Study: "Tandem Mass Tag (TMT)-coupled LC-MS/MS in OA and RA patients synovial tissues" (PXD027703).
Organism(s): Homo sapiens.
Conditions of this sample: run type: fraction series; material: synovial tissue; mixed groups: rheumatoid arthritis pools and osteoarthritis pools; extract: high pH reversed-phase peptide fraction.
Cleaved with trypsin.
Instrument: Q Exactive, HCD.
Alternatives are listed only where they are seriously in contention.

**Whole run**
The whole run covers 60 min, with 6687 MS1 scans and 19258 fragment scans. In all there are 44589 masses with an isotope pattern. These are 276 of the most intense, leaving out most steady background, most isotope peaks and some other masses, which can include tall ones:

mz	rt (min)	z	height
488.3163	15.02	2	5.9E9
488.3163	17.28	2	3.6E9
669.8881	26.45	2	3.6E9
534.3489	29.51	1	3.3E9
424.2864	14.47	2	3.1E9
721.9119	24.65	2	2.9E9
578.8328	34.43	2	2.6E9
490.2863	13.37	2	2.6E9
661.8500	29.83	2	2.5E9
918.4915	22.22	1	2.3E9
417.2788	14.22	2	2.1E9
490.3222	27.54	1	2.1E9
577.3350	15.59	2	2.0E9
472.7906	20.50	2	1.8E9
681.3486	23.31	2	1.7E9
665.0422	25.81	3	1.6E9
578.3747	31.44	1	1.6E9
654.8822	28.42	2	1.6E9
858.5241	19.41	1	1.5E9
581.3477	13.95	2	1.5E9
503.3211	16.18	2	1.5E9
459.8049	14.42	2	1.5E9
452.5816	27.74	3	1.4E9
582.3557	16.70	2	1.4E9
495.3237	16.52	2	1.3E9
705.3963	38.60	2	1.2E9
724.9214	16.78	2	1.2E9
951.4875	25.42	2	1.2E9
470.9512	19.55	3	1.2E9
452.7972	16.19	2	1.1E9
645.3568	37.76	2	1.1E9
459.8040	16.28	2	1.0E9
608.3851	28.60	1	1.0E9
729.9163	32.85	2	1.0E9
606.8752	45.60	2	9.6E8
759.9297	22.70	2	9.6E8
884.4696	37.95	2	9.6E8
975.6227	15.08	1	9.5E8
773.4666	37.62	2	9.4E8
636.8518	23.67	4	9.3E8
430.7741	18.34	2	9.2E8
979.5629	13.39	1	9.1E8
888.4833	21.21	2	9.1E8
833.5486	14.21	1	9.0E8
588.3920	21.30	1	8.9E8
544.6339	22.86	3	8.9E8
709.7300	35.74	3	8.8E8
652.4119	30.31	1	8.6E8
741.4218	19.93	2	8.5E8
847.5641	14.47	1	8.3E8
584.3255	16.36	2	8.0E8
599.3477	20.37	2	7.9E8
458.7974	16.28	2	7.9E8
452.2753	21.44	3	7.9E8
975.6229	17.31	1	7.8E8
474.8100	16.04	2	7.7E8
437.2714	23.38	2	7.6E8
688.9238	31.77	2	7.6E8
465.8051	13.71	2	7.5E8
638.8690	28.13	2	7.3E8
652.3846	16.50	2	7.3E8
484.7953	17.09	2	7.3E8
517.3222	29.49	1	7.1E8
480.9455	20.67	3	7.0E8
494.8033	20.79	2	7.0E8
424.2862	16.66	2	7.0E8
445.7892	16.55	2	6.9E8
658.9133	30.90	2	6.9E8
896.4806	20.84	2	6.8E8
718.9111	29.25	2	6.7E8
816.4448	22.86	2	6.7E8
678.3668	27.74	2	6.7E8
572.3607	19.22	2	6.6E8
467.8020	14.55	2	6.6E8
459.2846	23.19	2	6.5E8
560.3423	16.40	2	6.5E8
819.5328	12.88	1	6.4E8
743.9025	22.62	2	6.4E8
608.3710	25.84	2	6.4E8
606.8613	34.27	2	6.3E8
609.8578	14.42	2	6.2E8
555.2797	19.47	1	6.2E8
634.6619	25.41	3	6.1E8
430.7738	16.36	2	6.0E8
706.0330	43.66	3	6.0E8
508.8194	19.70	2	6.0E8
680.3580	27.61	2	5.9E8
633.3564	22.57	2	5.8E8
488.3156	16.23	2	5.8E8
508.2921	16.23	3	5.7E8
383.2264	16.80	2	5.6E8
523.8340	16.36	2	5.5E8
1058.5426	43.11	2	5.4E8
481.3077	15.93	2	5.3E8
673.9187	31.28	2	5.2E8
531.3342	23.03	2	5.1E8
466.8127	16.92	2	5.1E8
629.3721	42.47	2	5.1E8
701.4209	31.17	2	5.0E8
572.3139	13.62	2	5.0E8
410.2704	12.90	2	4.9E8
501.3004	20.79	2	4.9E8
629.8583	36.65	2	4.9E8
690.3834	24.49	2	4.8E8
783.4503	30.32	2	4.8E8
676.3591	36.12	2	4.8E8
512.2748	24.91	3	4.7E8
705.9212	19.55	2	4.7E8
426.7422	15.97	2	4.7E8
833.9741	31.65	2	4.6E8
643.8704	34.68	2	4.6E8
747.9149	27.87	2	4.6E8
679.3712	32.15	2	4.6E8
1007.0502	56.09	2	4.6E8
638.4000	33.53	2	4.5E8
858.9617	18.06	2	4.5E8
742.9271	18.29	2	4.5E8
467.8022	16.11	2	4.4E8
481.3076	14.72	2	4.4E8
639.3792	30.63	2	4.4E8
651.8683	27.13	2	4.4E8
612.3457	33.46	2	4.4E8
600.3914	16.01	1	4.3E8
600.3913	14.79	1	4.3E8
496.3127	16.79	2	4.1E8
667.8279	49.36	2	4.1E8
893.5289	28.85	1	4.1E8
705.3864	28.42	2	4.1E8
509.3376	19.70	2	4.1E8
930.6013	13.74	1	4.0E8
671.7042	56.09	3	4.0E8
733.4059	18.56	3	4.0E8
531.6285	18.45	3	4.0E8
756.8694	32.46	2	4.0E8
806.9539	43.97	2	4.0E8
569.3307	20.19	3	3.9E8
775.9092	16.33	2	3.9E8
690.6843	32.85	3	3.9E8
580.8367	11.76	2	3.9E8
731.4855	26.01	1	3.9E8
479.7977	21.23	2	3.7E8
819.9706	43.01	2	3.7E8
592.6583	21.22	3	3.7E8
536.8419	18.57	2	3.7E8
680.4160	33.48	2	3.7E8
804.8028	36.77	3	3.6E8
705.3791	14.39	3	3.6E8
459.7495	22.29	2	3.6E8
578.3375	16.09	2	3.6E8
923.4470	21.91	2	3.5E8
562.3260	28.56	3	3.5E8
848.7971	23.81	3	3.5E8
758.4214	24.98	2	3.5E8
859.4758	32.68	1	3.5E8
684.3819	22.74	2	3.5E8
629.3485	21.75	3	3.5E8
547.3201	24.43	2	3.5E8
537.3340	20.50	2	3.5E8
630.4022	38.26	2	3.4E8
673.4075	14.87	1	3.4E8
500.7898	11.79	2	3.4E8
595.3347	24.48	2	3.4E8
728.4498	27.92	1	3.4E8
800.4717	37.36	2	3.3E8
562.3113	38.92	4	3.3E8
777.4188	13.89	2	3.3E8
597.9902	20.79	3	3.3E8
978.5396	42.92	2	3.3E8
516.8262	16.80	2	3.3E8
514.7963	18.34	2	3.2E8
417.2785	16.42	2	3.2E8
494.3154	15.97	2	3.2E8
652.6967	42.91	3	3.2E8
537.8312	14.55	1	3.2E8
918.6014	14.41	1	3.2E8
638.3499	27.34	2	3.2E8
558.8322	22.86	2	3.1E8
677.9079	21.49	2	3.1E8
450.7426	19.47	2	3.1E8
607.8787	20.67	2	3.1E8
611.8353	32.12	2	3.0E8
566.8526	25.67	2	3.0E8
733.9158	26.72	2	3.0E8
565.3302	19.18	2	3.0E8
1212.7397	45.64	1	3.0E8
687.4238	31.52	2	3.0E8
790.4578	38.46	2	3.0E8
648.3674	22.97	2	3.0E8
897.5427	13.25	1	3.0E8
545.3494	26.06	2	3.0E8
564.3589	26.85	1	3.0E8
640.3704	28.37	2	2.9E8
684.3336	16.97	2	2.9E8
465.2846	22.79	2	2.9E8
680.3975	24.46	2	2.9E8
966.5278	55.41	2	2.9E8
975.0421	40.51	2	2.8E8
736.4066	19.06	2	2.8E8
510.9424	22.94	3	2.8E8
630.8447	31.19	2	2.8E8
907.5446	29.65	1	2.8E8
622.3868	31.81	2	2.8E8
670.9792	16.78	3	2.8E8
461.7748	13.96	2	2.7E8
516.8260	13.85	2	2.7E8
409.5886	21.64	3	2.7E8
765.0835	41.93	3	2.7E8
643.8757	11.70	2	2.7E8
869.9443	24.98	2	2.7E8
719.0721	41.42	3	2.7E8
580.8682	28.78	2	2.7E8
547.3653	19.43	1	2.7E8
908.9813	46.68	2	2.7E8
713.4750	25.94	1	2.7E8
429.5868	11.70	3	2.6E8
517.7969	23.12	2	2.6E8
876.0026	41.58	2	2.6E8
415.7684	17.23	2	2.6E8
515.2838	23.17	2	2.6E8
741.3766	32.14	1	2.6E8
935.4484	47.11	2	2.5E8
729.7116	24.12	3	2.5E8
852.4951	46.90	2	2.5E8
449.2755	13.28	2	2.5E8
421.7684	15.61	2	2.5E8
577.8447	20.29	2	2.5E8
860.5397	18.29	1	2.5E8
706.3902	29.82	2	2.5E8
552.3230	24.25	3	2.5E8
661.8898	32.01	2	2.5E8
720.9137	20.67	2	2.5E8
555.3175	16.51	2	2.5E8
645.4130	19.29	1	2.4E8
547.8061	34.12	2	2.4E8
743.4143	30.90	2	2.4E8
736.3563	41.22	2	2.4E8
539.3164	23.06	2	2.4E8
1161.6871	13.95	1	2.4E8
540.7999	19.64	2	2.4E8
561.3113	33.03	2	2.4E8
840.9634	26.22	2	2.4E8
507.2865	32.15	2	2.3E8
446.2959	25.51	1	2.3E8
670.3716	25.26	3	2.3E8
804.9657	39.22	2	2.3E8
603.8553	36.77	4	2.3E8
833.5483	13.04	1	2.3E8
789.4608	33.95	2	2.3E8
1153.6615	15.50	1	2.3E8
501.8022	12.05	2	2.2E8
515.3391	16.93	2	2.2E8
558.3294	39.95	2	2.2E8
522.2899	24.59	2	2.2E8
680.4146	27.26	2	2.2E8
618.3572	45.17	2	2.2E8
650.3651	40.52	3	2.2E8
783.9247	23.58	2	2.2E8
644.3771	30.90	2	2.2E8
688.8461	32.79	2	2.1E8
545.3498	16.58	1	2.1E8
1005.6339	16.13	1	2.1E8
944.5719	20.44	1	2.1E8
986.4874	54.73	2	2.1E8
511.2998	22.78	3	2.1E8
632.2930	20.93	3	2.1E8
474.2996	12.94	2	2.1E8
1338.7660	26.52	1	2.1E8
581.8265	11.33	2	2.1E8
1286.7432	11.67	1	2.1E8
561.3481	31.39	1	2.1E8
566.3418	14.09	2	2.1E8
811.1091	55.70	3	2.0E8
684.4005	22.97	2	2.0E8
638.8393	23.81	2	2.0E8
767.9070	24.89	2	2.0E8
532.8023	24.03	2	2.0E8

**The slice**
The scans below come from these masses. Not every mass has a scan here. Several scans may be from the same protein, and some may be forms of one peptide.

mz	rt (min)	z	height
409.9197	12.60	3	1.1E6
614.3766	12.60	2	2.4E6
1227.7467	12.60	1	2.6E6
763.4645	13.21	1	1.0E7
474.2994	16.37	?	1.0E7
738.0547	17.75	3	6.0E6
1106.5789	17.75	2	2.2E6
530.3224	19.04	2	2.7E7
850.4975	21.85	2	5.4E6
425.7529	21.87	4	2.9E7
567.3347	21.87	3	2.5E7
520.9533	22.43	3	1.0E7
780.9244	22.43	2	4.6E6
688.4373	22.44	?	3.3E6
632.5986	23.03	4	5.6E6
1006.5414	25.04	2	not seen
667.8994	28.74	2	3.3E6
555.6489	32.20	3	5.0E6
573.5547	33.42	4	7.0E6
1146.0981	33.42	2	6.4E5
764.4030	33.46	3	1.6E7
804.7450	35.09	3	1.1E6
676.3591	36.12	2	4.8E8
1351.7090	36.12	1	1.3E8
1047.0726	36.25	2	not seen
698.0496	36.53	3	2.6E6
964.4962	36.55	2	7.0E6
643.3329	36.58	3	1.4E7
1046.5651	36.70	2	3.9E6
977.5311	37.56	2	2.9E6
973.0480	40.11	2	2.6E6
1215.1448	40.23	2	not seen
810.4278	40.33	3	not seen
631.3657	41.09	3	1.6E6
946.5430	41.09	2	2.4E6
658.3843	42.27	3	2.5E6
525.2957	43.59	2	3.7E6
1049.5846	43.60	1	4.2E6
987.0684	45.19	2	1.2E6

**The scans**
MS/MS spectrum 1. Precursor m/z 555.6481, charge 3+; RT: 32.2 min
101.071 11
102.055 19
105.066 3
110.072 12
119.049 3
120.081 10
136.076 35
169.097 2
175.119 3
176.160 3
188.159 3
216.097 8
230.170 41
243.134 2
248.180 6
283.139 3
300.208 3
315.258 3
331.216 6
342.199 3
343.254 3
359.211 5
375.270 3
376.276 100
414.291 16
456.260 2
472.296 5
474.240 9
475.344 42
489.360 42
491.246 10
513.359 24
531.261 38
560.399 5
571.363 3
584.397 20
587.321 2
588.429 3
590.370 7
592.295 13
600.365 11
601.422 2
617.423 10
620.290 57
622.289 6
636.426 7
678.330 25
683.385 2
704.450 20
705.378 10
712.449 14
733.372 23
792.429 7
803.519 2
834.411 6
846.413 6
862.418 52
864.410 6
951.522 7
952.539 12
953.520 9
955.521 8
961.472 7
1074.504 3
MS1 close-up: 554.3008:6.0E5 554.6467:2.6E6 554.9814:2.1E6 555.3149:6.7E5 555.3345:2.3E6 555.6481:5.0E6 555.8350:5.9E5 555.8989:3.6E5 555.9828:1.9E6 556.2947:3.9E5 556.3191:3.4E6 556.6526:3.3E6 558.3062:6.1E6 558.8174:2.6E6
Likeliest peptide: [+229.1629]-TC[+57.0215]EIEVSQLK[+229.1629]
ID confidence: 99%
Peak assignments:
  376.28 y1
  620.29 b3
  862.42 b5
  489.36 y2
  230.17 cleaved tag
  733.37 b4
  704.45 y4
  102.06 E immonium
  592.30 a3
  101.07 Q immonium
  705.38 a4
  491.25 b2
  617.42 y3
  216.10 int(SQ)
  331.22 b1
  803.52 y5
  243.13 int(EI)

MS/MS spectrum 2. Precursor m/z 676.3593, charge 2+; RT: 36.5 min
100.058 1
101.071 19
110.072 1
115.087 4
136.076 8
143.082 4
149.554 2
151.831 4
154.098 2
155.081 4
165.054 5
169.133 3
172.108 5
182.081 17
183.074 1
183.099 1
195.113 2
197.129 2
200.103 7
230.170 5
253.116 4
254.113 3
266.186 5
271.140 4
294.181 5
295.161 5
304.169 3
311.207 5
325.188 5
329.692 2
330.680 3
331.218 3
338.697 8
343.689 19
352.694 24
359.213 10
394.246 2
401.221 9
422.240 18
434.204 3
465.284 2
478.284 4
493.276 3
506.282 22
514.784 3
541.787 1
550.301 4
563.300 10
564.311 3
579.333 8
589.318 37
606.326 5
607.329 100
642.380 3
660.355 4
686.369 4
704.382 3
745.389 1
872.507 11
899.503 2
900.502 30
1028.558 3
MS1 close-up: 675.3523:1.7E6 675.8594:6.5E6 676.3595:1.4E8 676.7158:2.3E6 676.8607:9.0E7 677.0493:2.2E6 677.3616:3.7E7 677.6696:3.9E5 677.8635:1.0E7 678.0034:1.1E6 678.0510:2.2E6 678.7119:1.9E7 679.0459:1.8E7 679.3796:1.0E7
Likeliest peptide: [+229.1629]-EFTPPVQAAY
ID confidence: 99%
Peak assignments:
  607.33 b3
  589.32 b3-H2O
  900.50 b6
  506.28 b2
  101.07 Q immonium
  422.24 int(PPVQ)
  182.08 y1
  872.51 a6
  359.21 b1
  579.33 a3
  136.08 Y immonium
  200.10 int(QA)
  172.11 int(QA-CO)
  230.17 cleaved tag
  294.18 int(PPV)
  325.19 int(PVQ)
  115.09 int(AA-CO)
  253.12 y2
  478.28 a2
  143.08 int(AA)
  271.14 int(QAA)
  686.37 b4-H2O
  1028.56 b7
  169.13 int(PV-CO)
  704.38 b4
  564.31 int(PPVQAA)
  493.28 int(PPVQA)
  331.22 a1
  434.20 y4-H2O
  195.11 int(PP)
  197.13 int(PV)
  745.39 y7

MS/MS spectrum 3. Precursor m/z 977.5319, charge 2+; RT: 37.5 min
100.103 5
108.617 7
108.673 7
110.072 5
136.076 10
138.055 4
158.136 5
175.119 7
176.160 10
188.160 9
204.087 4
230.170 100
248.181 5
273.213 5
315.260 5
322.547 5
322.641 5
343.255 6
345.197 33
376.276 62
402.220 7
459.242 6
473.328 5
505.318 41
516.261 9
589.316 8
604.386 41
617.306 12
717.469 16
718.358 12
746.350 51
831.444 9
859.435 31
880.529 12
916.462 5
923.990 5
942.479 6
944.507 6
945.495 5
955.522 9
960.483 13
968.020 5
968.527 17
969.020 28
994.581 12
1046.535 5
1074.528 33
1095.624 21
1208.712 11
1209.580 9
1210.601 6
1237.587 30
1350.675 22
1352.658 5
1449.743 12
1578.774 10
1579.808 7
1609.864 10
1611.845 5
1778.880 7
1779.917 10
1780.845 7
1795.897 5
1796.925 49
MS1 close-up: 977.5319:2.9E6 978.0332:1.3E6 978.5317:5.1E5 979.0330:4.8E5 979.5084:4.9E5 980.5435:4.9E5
Likeliest peptide: [+229.1629]-DGGGTEITNYIVEK[+229.1629]
ID confidence: 99%
Peak assignments:
  230.17 cleaved tag
  376.28 y1
  746.35 b6
  604.39 y3
  505.32 y2
  345.20 b1
  1074.53 b9
  859.44 b7
  1237.59 b10
  969.02 precursor-NH3^2+
  1350.68 b11
  1095.62 y7
  968.53 precursor-H2O^2+
  717.47 y4
  960.48 b8
  617.31 b5
  1449.74 b12
  718.36 a6
  880.53 y5
  994.58 y6
  1208.71 y8
  1609.86 y13
  136.08 Y immonium
  1578.77 b13
  516.26 b4
  831.44 a7
  589.32 a5
  402.22 b2
  942.48 b8-H2O
  459.24 b3
  1046.54 a9

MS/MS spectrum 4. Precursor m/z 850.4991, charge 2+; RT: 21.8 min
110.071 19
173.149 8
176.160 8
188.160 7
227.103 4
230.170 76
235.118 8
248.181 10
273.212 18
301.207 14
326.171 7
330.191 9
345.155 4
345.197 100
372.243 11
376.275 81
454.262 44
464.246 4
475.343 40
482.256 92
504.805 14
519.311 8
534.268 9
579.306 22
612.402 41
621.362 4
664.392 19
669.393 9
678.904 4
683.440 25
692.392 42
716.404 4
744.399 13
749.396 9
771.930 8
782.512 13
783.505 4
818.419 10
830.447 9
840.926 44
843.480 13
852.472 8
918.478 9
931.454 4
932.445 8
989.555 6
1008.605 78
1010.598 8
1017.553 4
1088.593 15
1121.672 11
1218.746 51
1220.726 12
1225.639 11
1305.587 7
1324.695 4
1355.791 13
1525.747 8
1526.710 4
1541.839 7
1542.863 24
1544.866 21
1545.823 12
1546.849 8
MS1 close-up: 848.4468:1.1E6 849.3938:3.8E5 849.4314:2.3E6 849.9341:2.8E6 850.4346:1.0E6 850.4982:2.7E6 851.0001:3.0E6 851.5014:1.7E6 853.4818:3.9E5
Likeliest peptide: [+229.1629]-DHPLPEVAHVK[+229.1629]
ID confidence: 99%
Peak assignments:
  345.20 b1
  482.26 b2
  376.28 y1
  1008.61 y7
  230.17 cleaved tag
  1218.75 y9
  454.26 a2
  692.39 b4
  612.40 y3
  475.34 y2
  683.44 y4
  579.31 b3
  110.07 H immonium
  1088.59 b8
  504.81 y7^2+
  782.51 y5
  1355.79 y10
  1225.64 b9
  1121.67 y8
  918.48 b6
  669.39 y10-H2O^2+
  534.27 int(PEVAH)
  235.12 int(HP)
  326.17 int(PEV)
  989.56 a7
  1017.55 b7
  464.25 b2-H2O
  227.10 int(PE)

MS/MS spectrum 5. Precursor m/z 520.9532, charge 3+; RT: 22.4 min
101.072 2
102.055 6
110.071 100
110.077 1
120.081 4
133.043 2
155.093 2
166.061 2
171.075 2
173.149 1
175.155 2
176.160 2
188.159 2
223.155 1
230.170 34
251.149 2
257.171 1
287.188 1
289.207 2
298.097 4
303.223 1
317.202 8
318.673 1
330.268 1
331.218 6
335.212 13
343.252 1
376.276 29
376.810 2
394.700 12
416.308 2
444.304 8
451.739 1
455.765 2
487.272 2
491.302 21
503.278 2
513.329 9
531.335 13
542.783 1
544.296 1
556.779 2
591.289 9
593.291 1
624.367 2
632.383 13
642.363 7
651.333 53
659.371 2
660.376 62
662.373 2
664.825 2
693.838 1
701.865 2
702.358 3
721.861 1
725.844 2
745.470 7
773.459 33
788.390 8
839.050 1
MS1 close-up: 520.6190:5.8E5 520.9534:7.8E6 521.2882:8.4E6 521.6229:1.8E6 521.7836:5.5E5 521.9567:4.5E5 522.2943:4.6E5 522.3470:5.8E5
Likeliest peptide: [+229.1629]-TLSELHC[+57.0215]DK[+229.1629]
ID confidence: 99%
Peak assignments:
  110.07 H immonium
  660.38 b4
  651.33 y3
  230.17 cleaved tag
  773.46 b5
  376.28 y1
  491.30 y2
  531.34 b3
  632.38 a4
  394.70 y4^2+
  513.33 b3-H2O
  788.39 y4
  444.30 b2
  745.47 a5
  642.36 b4-H2O
  331.22 b1
  102.06 E immonium
  298.10 int(HC[+57.0215])
  455.77 b6^2+
  251.15 int(LH)
  133.04 C(cam) immonium
  416.31 a2
  223.16 int(LH-CO)
  303.22 a1
  593.29 b8^2+

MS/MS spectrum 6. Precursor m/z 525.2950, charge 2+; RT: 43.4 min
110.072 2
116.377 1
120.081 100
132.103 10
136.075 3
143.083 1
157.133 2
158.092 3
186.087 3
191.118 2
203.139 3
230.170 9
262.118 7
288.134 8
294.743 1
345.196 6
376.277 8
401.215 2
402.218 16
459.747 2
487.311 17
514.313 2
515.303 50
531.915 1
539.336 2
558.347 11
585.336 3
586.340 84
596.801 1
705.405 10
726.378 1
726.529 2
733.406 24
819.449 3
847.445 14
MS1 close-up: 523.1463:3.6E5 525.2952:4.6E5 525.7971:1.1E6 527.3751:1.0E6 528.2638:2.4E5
Likeliest peptide: [+229.1629]-DGLAFNAL
ID confidence: 98%
Peak assignments:
  120.08 F immonium
  586.34 b4
  515.30 b3
  733.41 b5
  487.31 a3
  402.22 b2
  847.45 b6
  558.35 a4
  132.10 y1
  230.17 cleaved tag
  262.12 int(FN)
  345.20 b1
  203.14 y2
  158.09 int(NA-CO)
  186.09 int(NA)

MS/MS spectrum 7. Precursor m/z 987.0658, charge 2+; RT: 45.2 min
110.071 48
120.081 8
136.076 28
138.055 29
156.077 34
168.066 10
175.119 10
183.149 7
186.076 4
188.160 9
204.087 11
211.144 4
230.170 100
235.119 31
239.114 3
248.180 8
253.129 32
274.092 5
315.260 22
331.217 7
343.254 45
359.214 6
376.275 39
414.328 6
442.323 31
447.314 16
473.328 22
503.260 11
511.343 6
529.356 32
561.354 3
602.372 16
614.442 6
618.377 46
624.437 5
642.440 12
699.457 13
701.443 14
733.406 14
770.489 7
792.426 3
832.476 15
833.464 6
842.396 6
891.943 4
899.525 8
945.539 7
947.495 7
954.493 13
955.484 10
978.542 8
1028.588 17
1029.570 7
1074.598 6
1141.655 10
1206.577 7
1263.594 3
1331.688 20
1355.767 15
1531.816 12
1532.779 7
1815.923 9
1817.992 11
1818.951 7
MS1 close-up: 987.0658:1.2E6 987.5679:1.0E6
Likeliest peptide: [+229.1629]-LVSIGAEEIVDGNAK[+229.1629]
ID confidence: 99%
Peak assignments:
  230.17 cleaved tag
  618.38 y4
  343.25 b1
  376.28 y1
  529.36 b3
  442.32 b2
  315.26 a1
  1331.69 y11
  1028.59 b8
  447.31 y2
  832.48 y6
  1355.77 b11
  733.41 y5
  699.46 b5
  1531.82 y13
  642.44 b4
  1141.66 b9
  899.53 b7
  978.54 precursor-NH3^2+
  770.49 b6
  414.33 a2
  511.34 b3-H2O
  1074.60 y8
  614.44 a4
  624.44 b4-H2O
  561.35 y3

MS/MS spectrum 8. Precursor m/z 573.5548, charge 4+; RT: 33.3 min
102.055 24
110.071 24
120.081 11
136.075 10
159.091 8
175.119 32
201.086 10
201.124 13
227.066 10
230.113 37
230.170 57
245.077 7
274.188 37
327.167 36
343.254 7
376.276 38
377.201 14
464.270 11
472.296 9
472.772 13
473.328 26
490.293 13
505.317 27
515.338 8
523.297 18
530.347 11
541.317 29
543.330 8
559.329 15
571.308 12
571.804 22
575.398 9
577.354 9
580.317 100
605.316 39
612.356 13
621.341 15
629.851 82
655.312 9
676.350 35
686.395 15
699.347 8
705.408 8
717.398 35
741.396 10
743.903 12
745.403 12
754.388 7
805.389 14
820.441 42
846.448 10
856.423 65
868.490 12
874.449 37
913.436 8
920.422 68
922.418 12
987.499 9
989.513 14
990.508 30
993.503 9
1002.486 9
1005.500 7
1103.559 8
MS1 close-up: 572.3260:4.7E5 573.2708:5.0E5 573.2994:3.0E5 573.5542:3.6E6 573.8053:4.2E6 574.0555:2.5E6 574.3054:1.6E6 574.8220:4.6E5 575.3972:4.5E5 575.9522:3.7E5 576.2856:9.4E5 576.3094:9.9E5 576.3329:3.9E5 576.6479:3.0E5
Likeliest peptide: [+229.1629]-M[+15.9949]LDAEDIVNTARPDEK[+229.1629]
ID confidence: 99%
Peak assignments:
  580.32 y8^2+
  629.85 y9^2+
  920.42 b6
  856.42 b6-CH4SO
  230.17 cleaved tag
  605.32 b3
  376.28 y1
  676.35 b4
  717.40 y4
  541.32 b3-CH4SO
  505.32 y2
  102.06 E immonium
  571.80 y8-NH3^2+
  523.30 y7^2+
  686.40 y10^2+
  621.34 y9-NH3^2+
  377.20 b1
  805.39 b5
  612.36 b4-CH4SO
  472.77 y6^2+
  490.29 b2
  743.90 y11^2+
  571.31 y8-H2O^2+
  741.40 b5-CH4SO
  227.07 int(ED-H2O)
  201.09 int(AE)
  245.08 int(ED)

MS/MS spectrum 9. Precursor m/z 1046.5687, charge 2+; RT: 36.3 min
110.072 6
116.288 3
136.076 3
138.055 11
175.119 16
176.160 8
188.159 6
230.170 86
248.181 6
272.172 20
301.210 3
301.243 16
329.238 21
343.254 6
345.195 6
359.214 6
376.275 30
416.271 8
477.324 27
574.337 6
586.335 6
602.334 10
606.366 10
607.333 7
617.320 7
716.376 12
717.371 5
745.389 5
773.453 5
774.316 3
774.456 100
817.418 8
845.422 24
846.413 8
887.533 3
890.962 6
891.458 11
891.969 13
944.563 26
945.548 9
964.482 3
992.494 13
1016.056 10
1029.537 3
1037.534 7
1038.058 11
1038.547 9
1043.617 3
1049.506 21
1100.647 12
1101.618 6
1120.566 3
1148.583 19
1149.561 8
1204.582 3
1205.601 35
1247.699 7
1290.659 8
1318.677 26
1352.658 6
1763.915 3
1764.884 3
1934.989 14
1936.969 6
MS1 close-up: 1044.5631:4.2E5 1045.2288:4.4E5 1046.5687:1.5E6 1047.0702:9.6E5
Likeliest peptide: [+229.1629]-VSGENEFGVGIPAETK[+229.1629]
ID confidence: 99%
Peak assignments:
  774.46 y5
  230.17 cleaved tag
  1205.60 b10
  376.28 y1
  477.32 y2
  944.56 y7
  1318.68 b11
  845.42 b6
  1049.51 b8
  329.24 b1
  1148.58 b9
  301.24 a1
  992.49 b7
  716.38 b5
  1100.65 y9
  1038.06 precursor-NH3^2+
  606.37 y3
  602.33 b4
  416.27 b2
  1247.70 y10
  574.34 a4
  1763.92 y15
  887.53 y6
  1043.62 y8

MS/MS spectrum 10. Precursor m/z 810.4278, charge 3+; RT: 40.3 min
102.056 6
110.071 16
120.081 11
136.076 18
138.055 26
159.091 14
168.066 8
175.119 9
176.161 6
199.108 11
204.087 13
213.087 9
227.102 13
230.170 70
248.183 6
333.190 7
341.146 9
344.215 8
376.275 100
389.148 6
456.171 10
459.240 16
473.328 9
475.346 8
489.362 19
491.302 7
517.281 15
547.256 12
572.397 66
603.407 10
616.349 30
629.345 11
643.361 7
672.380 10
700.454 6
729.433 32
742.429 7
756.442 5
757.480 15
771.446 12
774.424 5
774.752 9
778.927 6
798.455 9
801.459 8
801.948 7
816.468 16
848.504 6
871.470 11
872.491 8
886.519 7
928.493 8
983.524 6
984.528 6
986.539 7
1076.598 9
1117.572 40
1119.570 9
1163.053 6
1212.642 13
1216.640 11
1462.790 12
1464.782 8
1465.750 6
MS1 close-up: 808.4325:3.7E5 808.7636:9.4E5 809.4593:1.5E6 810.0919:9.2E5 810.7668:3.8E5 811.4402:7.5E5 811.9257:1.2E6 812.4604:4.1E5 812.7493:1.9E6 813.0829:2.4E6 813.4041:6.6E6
Likeliest peptide: [+229.1629]-ESAVLSWDVPENDGGAPVK[+229.1629] via the M+1 peak
ID confidence: 99%
Peak assignments:
  376.28 y1
  230.17 cleaved tag
  572.40 y3
  1117.57 b8
  729.43 b5
  616.35 b4
  816.47 b6
  517.28 b3
  757.48 y6
  159.09 W immonium
  227.10 int(PE)
  1212.64 y10
  1216.64 b9
  199.11 int(PE-CO)
  456.17 int(PEND)
  798.46 b6-H2O
  341.15 int(PEN)
  475.35 y2
  986.54 y8
  389.15 int(SWD)
  984.53 b7-H2O
  102.06 E immonium
  700.45 y5

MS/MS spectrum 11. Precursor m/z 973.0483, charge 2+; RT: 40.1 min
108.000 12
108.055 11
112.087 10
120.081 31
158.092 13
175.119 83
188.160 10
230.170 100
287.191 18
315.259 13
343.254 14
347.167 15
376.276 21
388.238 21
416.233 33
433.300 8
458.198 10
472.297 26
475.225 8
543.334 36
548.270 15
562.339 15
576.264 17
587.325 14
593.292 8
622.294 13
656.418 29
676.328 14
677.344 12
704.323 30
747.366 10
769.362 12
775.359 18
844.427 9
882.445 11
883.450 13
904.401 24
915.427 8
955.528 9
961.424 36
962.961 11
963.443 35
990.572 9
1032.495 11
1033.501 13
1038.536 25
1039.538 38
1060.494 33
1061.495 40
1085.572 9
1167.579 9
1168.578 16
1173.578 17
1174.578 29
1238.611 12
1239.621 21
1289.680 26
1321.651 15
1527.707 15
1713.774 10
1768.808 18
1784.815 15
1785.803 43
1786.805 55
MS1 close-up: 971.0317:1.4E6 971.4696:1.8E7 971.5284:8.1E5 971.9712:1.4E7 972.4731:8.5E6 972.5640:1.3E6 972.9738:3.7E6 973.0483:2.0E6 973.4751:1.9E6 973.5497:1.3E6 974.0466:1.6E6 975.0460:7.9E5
Likeliest peptide: [+229.1629]-IEALPSDISIDEGK[+229.1629]
ID confidence: 99%
Peak assignments:
  230.17 cleaved tag
  543.33 b3
  656.42 b4
  1289.68 y10
  472.30 b2
  376.28 y1
  562.34 y3
  343.25 b1
  315.26 a1
  990.57 y7
  955.53 b7
  433.30 y2
Another precursor seems to contribute: [+229.1629]-GEC[+57.0215]QAEGVLFFQGDR (2+, m/z 971.47): y1 175.12, y3 347.17, b2 416.23, y4 475.23, b3 576.26, y5 622.29, b4 704.32, y6 769.36, b5 775.36, y7 882.45, b6 904.40, b7 961.42, y9 1038.54, b8 1060.49, y10 1167.58, b9 1173.58, y11 1238.61

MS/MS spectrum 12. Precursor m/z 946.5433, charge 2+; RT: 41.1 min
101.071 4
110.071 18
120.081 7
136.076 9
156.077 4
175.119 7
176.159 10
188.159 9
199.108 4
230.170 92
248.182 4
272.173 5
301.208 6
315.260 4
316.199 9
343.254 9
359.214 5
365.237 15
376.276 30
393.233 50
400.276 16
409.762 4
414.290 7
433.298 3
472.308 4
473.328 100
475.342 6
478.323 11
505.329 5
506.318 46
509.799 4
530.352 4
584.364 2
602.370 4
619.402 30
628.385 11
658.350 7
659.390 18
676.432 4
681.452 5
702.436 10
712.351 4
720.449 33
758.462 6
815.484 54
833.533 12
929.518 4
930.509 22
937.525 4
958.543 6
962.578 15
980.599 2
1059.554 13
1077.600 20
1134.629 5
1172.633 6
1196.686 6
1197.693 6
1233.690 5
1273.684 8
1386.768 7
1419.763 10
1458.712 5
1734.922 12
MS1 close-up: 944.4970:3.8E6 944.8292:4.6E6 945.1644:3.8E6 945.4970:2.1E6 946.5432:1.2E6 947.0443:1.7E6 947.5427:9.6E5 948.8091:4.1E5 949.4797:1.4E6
Likeliest peptide: [+229.1629]-YILTIEN[+0.9840]GVGEPK[+229.1629]
ID confidence: 99%
Peak assignments:
  473.33 y2
  230.17 cleaved tag
  815.48 y6
  393.23 b1
  506.32 b2
  720.45 b4
  619.40 b3
  376.28 y1
  930.51 y7
  1077.60 b7
  659.39 y4
  365.24 a1
  962.58 b6
  1059.55 y8
  833.53 b5
  478.32 a2
  702.44 b4-H2O
  1419.76 b11
  136.08 Y immonium
  1273.68 y10
  1386.77 y11
  1172.63 y9
  758.46 y5
  1134.63 b8
  1233.69 b9
  602.37 y3
  584.36 y3-H2O

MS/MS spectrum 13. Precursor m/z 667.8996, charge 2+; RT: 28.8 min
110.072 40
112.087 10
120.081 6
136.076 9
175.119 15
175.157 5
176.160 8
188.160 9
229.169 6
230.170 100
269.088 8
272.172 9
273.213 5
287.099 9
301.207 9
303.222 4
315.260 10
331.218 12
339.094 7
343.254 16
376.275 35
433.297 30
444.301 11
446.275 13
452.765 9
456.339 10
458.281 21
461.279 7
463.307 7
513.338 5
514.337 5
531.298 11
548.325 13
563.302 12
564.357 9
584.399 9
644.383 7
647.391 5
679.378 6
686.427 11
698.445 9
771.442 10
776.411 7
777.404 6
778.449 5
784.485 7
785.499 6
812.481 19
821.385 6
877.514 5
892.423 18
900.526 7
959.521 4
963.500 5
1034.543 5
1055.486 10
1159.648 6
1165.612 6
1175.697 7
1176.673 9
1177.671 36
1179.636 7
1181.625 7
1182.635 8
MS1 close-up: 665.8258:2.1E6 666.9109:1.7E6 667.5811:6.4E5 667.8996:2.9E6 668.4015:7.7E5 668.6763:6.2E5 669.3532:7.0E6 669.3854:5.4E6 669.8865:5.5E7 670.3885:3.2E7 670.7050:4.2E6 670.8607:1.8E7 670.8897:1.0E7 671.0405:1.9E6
Likeliest peptide: [+229.1629]-LDVVDTSK[+229.1629]
ID confidence: 99%
Peak assignments:
  230.17 cleaved tag
  376.28 y1
  458.28 b2
  343.25 b1
  315.26 a1
  771.44 b5
  564.36 y3
  463.31 y2
  679.38 y4
  877.51 y6
  778.45 y5
  959.52 b7

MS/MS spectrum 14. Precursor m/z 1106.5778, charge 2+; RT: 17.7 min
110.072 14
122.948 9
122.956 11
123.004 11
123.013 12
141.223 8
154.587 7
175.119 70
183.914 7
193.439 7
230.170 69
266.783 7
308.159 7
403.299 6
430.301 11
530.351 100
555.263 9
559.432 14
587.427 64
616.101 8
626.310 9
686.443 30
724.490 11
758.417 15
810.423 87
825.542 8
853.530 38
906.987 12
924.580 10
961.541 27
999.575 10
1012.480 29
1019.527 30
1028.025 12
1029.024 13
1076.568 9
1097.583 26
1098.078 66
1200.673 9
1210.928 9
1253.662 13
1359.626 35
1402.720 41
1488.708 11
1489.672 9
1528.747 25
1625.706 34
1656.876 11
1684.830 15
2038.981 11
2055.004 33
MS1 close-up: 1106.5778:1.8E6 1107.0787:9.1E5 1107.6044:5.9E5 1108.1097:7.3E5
Likeliest peptide: [+229.1629]-K[+229.1629]HEAFESDLAAHQDR
ID confidence: 99%
Peak assignments:
  810.42 y7
  175.12 y1
  230.17 cleaved tag
  1098.08 precursor-NH3^2+
  587.43 b1
  1402.72 b8
  853.53 b3
  1359.63 y12
  1625.71 y14
  1019.53 b14^2+
  1012.48 y9
  1097.58 precursor-H2O^2+
  758.42 b9^2+
  559.43 a1
  110.07 H immonium
  724.49 b2
  924.58 b4
  555.26 y4
  626.31 y5
  1200.67 b6
  825.54 a3

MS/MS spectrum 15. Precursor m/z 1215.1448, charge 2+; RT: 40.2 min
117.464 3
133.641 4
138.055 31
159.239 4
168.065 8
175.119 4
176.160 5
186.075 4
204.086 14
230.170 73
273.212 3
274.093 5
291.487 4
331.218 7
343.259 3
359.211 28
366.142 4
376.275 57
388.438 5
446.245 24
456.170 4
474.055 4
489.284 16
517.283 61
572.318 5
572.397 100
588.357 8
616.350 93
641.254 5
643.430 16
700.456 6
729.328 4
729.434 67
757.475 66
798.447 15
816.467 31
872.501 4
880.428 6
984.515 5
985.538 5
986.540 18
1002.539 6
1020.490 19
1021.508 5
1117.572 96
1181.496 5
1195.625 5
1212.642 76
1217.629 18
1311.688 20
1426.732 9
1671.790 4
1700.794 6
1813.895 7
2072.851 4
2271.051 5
Likeliest peptide: [+229.1629]-ESAVLSWDVPENDGGAPVK[+229.1629] via the M+1 peak
ID confidence: 99%
Peak assignments:
  572.40 y3
  1117.57 b8
  616.35 b4
  1212.64 y10
  230.17 cleaved tag
  729.43 b5
  757.48 y6
  517.28 b3
  376.28 y1
  816.47 b6
  359.21 b1
  446.25 b2
  986.54 y8
  643.43 y4
  489.28 a3
  798.45 b6-H2O
  1426.73 y12
  588.36 a4
  331.22 a1
  700.46 y5
  1002.54 b7
  1195.63 y10-NH3
  872.50 y7
  1671.79 b13
  456.17 int(PEND)

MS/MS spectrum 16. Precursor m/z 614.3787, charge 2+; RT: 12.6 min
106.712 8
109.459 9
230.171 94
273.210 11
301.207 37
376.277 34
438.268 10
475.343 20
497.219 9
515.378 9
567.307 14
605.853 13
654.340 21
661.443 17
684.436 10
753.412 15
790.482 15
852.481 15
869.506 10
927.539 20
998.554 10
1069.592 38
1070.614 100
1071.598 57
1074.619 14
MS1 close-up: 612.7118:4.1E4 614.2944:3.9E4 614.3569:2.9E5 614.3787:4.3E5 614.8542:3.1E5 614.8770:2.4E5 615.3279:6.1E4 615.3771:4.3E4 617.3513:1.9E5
Likeliest peptide: [+229.1629]-AHESVVK[+229.1629]
ID confidence: 99%
Peak assignments:
  230.17 cleaved tag
  301.21 b1
  376.28 y1
  654.34 b4
  475.34 y2
  927.54 y6
  661.44 y4
  790.48 y5
  753.41 b5
  852.48 b6
  567.31 b3
  605.85 precursor-NH3^2+
  273.21 a1
  438.27 b2

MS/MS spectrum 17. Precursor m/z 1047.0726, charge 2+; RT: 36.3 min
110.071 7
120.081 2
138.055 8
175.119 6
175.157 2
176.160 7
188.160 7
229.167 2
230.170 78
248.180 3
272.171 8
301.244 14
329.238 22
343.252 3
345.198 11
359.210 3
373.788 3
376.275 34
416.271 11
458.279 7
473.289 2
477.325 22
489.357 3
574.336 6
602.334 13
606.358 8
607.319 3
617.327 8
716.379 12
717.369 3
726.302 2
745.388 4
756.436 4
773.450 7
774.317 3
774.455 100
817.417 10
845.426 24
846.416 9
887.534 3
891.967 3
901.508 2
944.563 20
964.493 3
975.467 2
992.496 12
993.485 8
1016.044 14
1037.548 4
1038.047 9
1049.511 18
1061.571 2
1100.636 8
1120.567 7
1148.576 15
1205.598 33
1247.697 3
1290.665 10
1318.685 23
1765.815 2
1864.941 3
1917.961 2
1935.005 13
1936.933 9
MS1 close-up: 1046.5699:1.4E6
Likeliest peptide: [+229.1629]-VSGENEFGVGIPAETK[+229.1629] via the M+1 peak
ID confidence: 99%
Peak assignments:
  774.46 y5
  230.17 cleaved tag
  376.28 y1
  1205.60 b10
  845.43 b6
  1318.69 b11
  477.33 y2
  329.24 b1
  944.56 y7
  1049.51 b8
  1148.58 b9
  301.24 a1
  602.33 b4
  716.38 b5
  992.50 b7
  416.27 b2
  1038.05 precursor-NH3^2+
  606.36 y3
  1100.64 y9
  574.34 a4
  1037.55 precursor-H2O^2+
  756.44 y5-H2O
  1247.70 y10
  887.53 y6
  964.49 a7
  473.29 b3
  975.47 b7-NH3
  120.08 F immonium

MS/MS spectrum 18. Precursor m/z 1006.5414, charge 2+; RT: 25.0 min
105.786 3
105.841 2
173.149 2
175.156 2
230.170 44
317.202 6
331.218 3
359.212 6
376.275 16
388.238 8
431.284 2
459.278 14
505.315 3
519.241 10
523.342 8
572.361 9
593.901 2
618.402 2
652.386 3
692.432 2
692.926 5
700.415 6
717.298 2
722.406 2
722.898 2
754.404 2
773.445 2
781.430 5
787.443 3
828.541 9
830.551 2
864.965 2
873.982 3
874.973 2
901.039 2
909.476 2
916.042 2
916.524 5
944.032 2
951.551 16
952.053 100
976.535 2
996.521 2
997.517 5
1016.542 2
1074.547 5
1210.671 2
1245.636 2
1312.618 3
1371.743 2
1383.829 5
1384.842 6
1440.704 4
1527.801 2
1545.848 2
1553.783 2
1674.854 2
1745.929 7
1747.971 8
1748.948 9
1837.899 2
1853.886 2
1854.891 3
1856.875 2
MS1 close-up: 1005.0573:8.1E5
Likeliest peptide: [+229.1629]-SAALQSTQSQEEFK[+229.1629]
ID confidence: 99%
Peak assignments:
  230.17 cleaved tag
  376.28 y1
  459.28 b3
  572.36 b4
  388.24 b2
  523.34 y2
  317.20 b1
  700.42 b5
  997.52 precursor-H2O^2+
  781.43 y4
  1440.70 y10
  787.44 b6
  652.39 y3
  996.52 y6
  1553.78 y11
  1016.54 b8
  431.28 a3
  909.48 y5

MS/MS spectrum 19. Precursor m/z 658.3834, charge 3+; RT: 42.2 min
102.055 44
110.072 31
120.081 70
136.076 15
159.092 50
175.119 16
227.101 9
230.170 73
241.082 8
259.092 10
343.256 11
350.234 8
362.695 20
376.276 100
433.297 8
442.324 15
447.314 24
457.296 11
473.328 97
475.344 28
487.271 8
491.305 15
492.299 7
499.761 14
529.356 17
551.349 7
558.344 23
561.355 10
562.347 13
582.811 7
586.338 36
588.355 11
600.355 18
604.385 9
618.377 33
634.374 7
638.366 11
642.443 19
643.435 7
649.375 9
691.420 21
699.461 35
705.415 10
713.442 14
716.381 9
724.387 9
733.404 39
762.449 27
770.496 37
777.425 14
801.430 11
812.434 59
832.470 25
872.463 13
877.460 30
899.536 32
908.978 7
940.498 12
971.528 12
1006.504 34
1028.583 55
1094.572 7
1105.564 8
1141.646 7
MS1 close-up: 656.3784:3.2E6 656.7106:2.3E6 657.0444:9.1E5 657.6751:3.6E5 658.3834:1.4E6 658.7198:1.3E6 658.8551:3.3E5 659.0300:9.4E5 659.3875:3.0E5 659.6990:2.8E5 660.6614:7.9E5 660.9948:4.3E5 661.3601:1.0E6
The same neutral mass as scan 7, in a different charge state, but 3 min earlier. Shared peaks include scan 7's b7, b8, y1, y2, y3, y4, y5 and y6.
Likeliest peptide: [+229.1629]-LVSIGAEEIVDGNAK[+229.1629]
ID confidence: 99%
Peak assignments:
  376.28 y1
  230.17 cleaved tag
  1028.58 b8
  102.06 E immonium
  733.40 y5
  770.50 b6
  699.46 b5
  618.38 y4
  899.54 b7
  832.47 y6
  447.31 y2
  642.44 b4
  529.36 b3
  442.32 b2
  343.26 b1
  561.36 y3
  716.38 y5-NH3

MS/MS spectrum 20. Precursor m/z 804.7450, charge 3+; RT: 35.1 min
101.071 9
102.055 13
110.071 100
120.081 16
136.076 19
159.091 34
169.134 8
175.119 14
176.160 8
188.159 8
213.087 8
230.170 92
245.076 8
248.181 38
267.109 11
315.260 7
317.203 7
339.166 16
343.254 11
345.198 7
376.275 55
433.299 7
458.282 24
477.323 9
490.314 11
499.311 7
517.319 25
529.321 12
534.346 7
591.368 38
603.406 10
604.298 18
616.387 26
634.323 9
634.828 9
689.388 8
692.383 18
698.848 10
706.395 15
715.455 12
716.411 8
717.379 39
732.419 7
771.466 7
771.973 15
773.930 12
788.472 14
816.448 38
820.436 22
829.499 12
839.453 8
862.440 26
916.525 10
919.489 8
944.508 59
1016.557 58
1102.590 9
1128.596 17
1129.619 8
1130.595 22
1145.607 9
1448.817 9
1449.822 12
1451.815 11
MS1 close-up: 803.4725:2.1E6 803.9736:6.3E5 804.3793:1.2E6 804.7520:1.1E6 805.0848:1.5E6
Likeliest peptide: [+229.1629]-DQMLVQWHEPVNDGGTK[+229.1629]
ID confidence: 90%
Peak assignments:
  110.07 H immonium
  230.17 cleaved tag
  944.51 b6
  1016.56 y8
  376.28 y1
  717.38 b4
  816.45 b5
  591.37 y4
  159.09 W immonium
  517.32 y3-NH3
  820.44 y6
  1130.60 b7
  604.30 b3
  706.40 y5
  102.06 E immonium
  267.11 int(HE)
  698.85 b9^2+
  101.07 Q immonium
  634.83 b8^2+ isotope
  1145.61 y9
  634.32 b8^2+
  477.32 y2
  1102.59 a7
  689.39 a4
  534.35 y3
  345.20 b1
  317.20 a1

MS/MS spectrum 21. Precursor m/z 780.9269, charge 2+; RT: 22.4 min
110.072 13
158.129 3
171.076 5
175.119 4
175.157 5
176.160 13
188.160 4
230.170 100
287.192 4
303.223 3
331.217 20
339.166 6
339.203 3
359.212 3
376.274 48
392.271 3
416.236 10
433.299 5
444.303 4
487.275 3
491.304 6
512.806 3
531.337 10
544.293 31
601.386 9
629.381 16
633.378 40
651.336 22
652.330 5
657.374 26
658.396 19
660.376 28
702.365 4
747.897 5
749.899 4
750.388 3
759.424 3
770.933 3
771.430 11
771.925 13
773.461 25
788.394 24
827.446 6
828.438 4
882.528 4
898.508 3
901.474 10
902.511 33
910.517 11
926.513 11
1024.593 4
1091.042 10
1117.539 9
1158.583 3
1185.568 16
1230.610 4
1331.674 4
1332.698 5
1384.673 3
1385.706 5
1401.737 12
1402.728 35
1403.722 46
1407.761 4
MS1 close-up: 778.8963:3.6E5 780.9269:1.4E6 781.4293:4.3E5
Same neutral mass as scan 5, at another charge and at about the same time. The peaks in common include scan 5's b2, b3, b4, b5, y1, y2, y3 and y4.
Likeliest peptide: [+229.1629]-TLSELHC[+57.0215]DK[+229.1629]
ID confidence: 99%
Peak assignments:
  230.17 cleaved tag
  376.27 y1
  660.38 b4
  773.46 b5
  788.39 y4
  651.34 y3
  331.22 b1
  1185.57 b8
  110.07 H immonium
  771.93 precursor-H2O^2+
  910.52 b6
  901.47 y5
  531.34 b3
  1117.54 y7
  491.30 y2
  444.30 b2
  882.53 a6
  303.22 a1

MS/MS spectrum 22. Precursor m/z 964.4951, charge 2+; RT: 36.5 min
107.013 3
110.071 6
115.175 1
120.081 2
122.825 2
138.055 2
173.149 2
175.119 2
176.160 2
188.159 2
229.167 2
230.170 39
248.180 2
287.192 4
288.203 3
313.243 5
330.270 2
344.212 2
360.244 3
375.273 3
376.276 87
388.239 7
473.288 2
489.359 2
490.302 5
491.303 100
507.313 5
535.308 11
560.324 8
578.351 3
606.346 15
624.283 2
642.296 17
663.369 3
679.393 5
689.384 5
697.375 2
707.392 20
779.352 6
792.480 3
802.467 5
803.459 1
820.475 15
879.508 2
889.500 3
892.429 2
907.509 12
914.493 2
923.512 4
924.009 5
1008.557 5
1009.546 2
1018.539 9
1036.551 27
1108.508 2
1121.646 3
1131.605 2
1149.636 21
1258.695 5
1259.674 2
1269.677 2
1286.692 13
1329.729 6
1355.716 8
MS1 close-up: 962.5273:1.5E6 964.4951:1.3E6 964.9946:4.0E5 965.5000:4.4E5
Likeliest peptide: [+229.1629]-GTFATLSELHC[+47.9847]DK[+229.1629]
ID confidence: 90%
Peak assignments:
  491.30 y2
  376.28 y1
  230.17 cleaved tag
  1036.55 b8
  1149.64 b9
  707.39 b5
  642.30 y3
  606.35 b4
  820.48 b6
  1286.69 b10
  907.51 b7
  535.31 b3
  1018.54 b8-H2O
  388.24 b2
  110.07 H immonium
  779.35 y4
  1258.70 a10
  507.31 a3
  689.38 b5-H2O
  1008.56 a8
  802.47 b6-H2O
  679.39 a5
  287.19 b1
  578.35 a4
  792.48 a6
  1121.65 a9
  889.50 b7-H2O
  360.24 a2
  624.28 y3-H2O
  1108.51 y7
  120.08 F immonium
  473.29 y2-H2O
  879.51 a7

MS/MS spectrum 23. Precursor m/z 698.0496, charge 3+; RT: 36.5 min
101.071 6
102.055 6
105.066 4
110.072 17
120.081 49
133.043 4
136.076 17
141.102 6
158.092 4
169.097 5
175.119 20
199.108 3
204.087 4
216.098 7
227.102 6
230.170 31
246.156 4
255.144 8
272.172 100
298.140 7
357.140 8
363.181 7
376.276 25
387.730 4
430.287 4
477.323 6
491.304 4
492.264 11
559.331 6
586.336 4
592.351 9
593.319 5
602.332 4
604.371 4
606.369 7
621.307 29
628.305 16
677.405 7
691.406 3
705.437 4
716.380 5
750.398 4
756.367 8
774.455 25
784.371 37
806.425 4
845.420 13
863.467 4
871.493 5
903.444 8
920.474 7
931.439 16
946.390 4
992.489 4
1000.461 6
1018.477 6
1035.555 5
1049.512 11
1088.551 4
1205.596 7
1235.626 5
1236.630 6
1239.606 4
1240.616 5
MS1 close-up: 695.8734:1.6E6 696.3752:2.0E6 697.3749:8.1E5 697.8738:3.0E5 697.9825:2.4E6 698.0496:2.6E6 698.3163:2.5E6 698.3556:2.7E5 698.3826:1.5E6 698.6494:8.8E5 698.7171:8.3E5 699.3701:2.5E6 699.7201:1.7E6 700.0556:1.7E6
The same neutral mass as scan 9, at another charge and at about the same time. Recurring here: scan 9's b6, b7, b8, b10, y1, y2, y3 and y5.
Likeliest peptide: [+229.1629]-VSGENEFGVGIPAETK[+229.1629]
ID confidence: 99%
Peak assignments:
  120.08 F immonium
  230.17 cleaved tag
  774.46 y5
  376.28 y1
  845.42 b6
  1049.51 b8
  1205.60 b10
  298.14 int(PAE)
  606.37 y3
  677.41 y4
  477.32 y2
  102.06 E immonium
  716.38 b5
  602.33 b4
  992.49 b7
  387.73 y5^2+

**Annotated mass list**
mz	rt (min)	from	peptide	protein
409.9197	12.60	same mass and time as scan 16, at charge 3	[+229.1629]-AHESVVK[+229.1629]	COX4I1
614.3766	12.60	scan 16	[+229.1629]-AHESVVK[+229.1629]	COX4I1
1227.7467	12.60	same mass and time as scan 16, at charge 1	[+229.1629]-AHESVVK[+229.1629]	COX4I1
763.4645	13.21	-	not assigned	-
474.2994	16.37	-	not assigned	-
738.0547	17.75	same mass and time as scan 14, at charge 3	[+229.1629]-K[+229.1629]HEAFESDLAAHQDR	ACTN4 (or a close relative)
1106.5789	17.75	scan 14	[+229.1629]-K[+229.1629]HEAFESDLAAHQDR	ACTN4 (or a close relative)
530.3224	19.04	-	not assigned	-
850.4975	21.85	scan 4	[+229.1629]-DHPLPEVAHVK[+229.1629]	COX4I1
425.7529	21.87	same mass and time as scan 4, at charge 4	[+229.1629]-DHPLPEVAHVK[+229.1629]	COX4I1
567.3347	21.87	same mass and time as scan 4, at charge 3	[+229.1629]-DHPLPEVAHVK[+229.1629]	COX4I1
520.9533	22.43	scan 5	[+229.1629]-TLSELHC[+57.0215]DK[+229.1629]	HBB (or a close relative)
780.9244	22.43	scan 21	[+229.1629]-TLSELHC[+57.0215]DK[+229.1629]	HBB (or a close relative)
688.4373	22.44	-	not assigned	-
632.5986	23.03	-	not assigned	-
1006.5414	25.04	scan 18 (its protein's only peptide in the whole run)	[+229.1629]-SAALQSTQSQEEFK[+229.1629]	AIDA (rests on one peptide)
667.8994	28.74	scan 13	[+229.1629]-LDVVDTSK[+229.1629]	TTN
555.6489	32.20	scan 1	[+229.1629]-TC[+57.0215]EIEVSQLK[+229.1629]	TTN
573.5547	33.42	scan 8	[+229.1629]-M[+15.9949]LDAEDIVNTARPDEK[+229.1629]	ACTN4
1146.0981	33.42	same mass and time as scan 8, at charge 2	[+229.1629]-M[+15.9949]LDAEDIVNTARPDEK[+229.1629]	ACTN4
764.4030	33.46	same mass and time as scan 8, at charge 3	[+229.1629]-M[+15.9949]LDAEDIVNTARPDEK[+229.1629]	ACTN4
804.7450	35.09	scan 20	[+229.1629]-DQMLVQWHEPVNDGGTK[+229.1629]	TTN
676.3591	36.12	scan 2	[+229.1629]-EFTPPVQAAY	HBB (or a close relative)
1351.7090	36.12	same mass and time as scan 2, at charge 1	[+229.1629]-EFTPPVQAAY	HBB (or a close relative)
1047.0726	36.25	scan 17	[+229.1629]-VSGENEFGVGIPAETK[+229.1629] via the M+1 peak	TTN
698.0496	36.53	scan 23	[+229.1629]-VSGENEFGVGIPAETK[+229.1629]	TTN
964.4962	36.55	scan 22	[+229.1629]-GTFATLSELHC[+47.9847]DK[+229.1629]	HBB (or a close relative)
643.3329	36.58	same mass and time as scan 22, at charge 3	[+229.1629]-GTFATLSELHC[+47.9847]DK[+229.1629]	HBB (or a close relative)
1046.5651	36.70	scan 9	[+229.1629]-VSGENEFGVGIPAETK[+229.1629]	TTN
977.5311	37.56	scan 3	[+229.1629]-DGGGTEITNYIVEK[+229.1629]	TTN
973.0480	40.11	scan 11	[+229.1629]-IEALPSDISIDEGK[+229.1629]	TTN
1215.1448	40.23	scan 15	[+229.1629]-ESAVLSWDVPENDGGAPVK[+229.1629] via the M+1 peak	TTN
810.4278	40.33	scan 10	[+229.1629]-ESAVLSWDVPENDGGAPVK[+229.1629] via the M+1 peak	TTN
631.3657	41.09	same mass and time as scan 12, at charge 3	[+229.1629]-YILTIEN[+0.9840]GVGEPK[+229.1629]	TTN
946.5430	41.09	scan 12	[+229.1629]-YILTIEN[+0.9840]GVGEPK[+229.1629]	TTN
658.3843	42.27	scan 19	[+229.1629]-LVSIGAEEIVDGNAK[+229.1629]	ACTN4
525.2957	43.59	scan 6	[+229.1629]-DGLAFNAL	ACTN4 (or a close relative)
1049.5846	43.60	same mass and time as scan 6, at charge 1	[+229.1629]-DGLAFNAL	ACTN4 (or a close relative)
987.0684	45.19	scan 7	[+229.1629]-LVSIGAEEIVDGNAK[+229.1629]	ACTN4

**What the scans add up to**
- Scans 1, 3, 9, 10, 11, 12, 13, 15, 17, 20 and 23: 8 peptides of Titin (TTN, Q8WZ42). These scans cover residues 25446-25462, 27219-27237, 27278-27293, 28269-28281, 28444-28453, 29479-29486, 29694-29707 and 34258-34271 of its 34350 residues.
- Scans 2, 5, 21 and 22: 3 peptides of Hemoglobin subunit beta (HBB, P68871). These scans cover residues 84-96 and 122-131 of its 147 residues.
- Scans 4 and 16: 2 peptides of Cytochrome c oxidase subunit 4 isoform 1, mitochondrial (COX4I1, P13073). These scans cover residues 23-29 and 43-53 of its 169 residues.
- Scans 6, 7, 8, 14 and 19: 4 peptides of Alpha-actinin-4 (ACTN4, O43707). These scans cover residues 126-140, 194-201, 240-255 and 455-469 of its 911 residues. 2 of the peptides could also come from a close relative.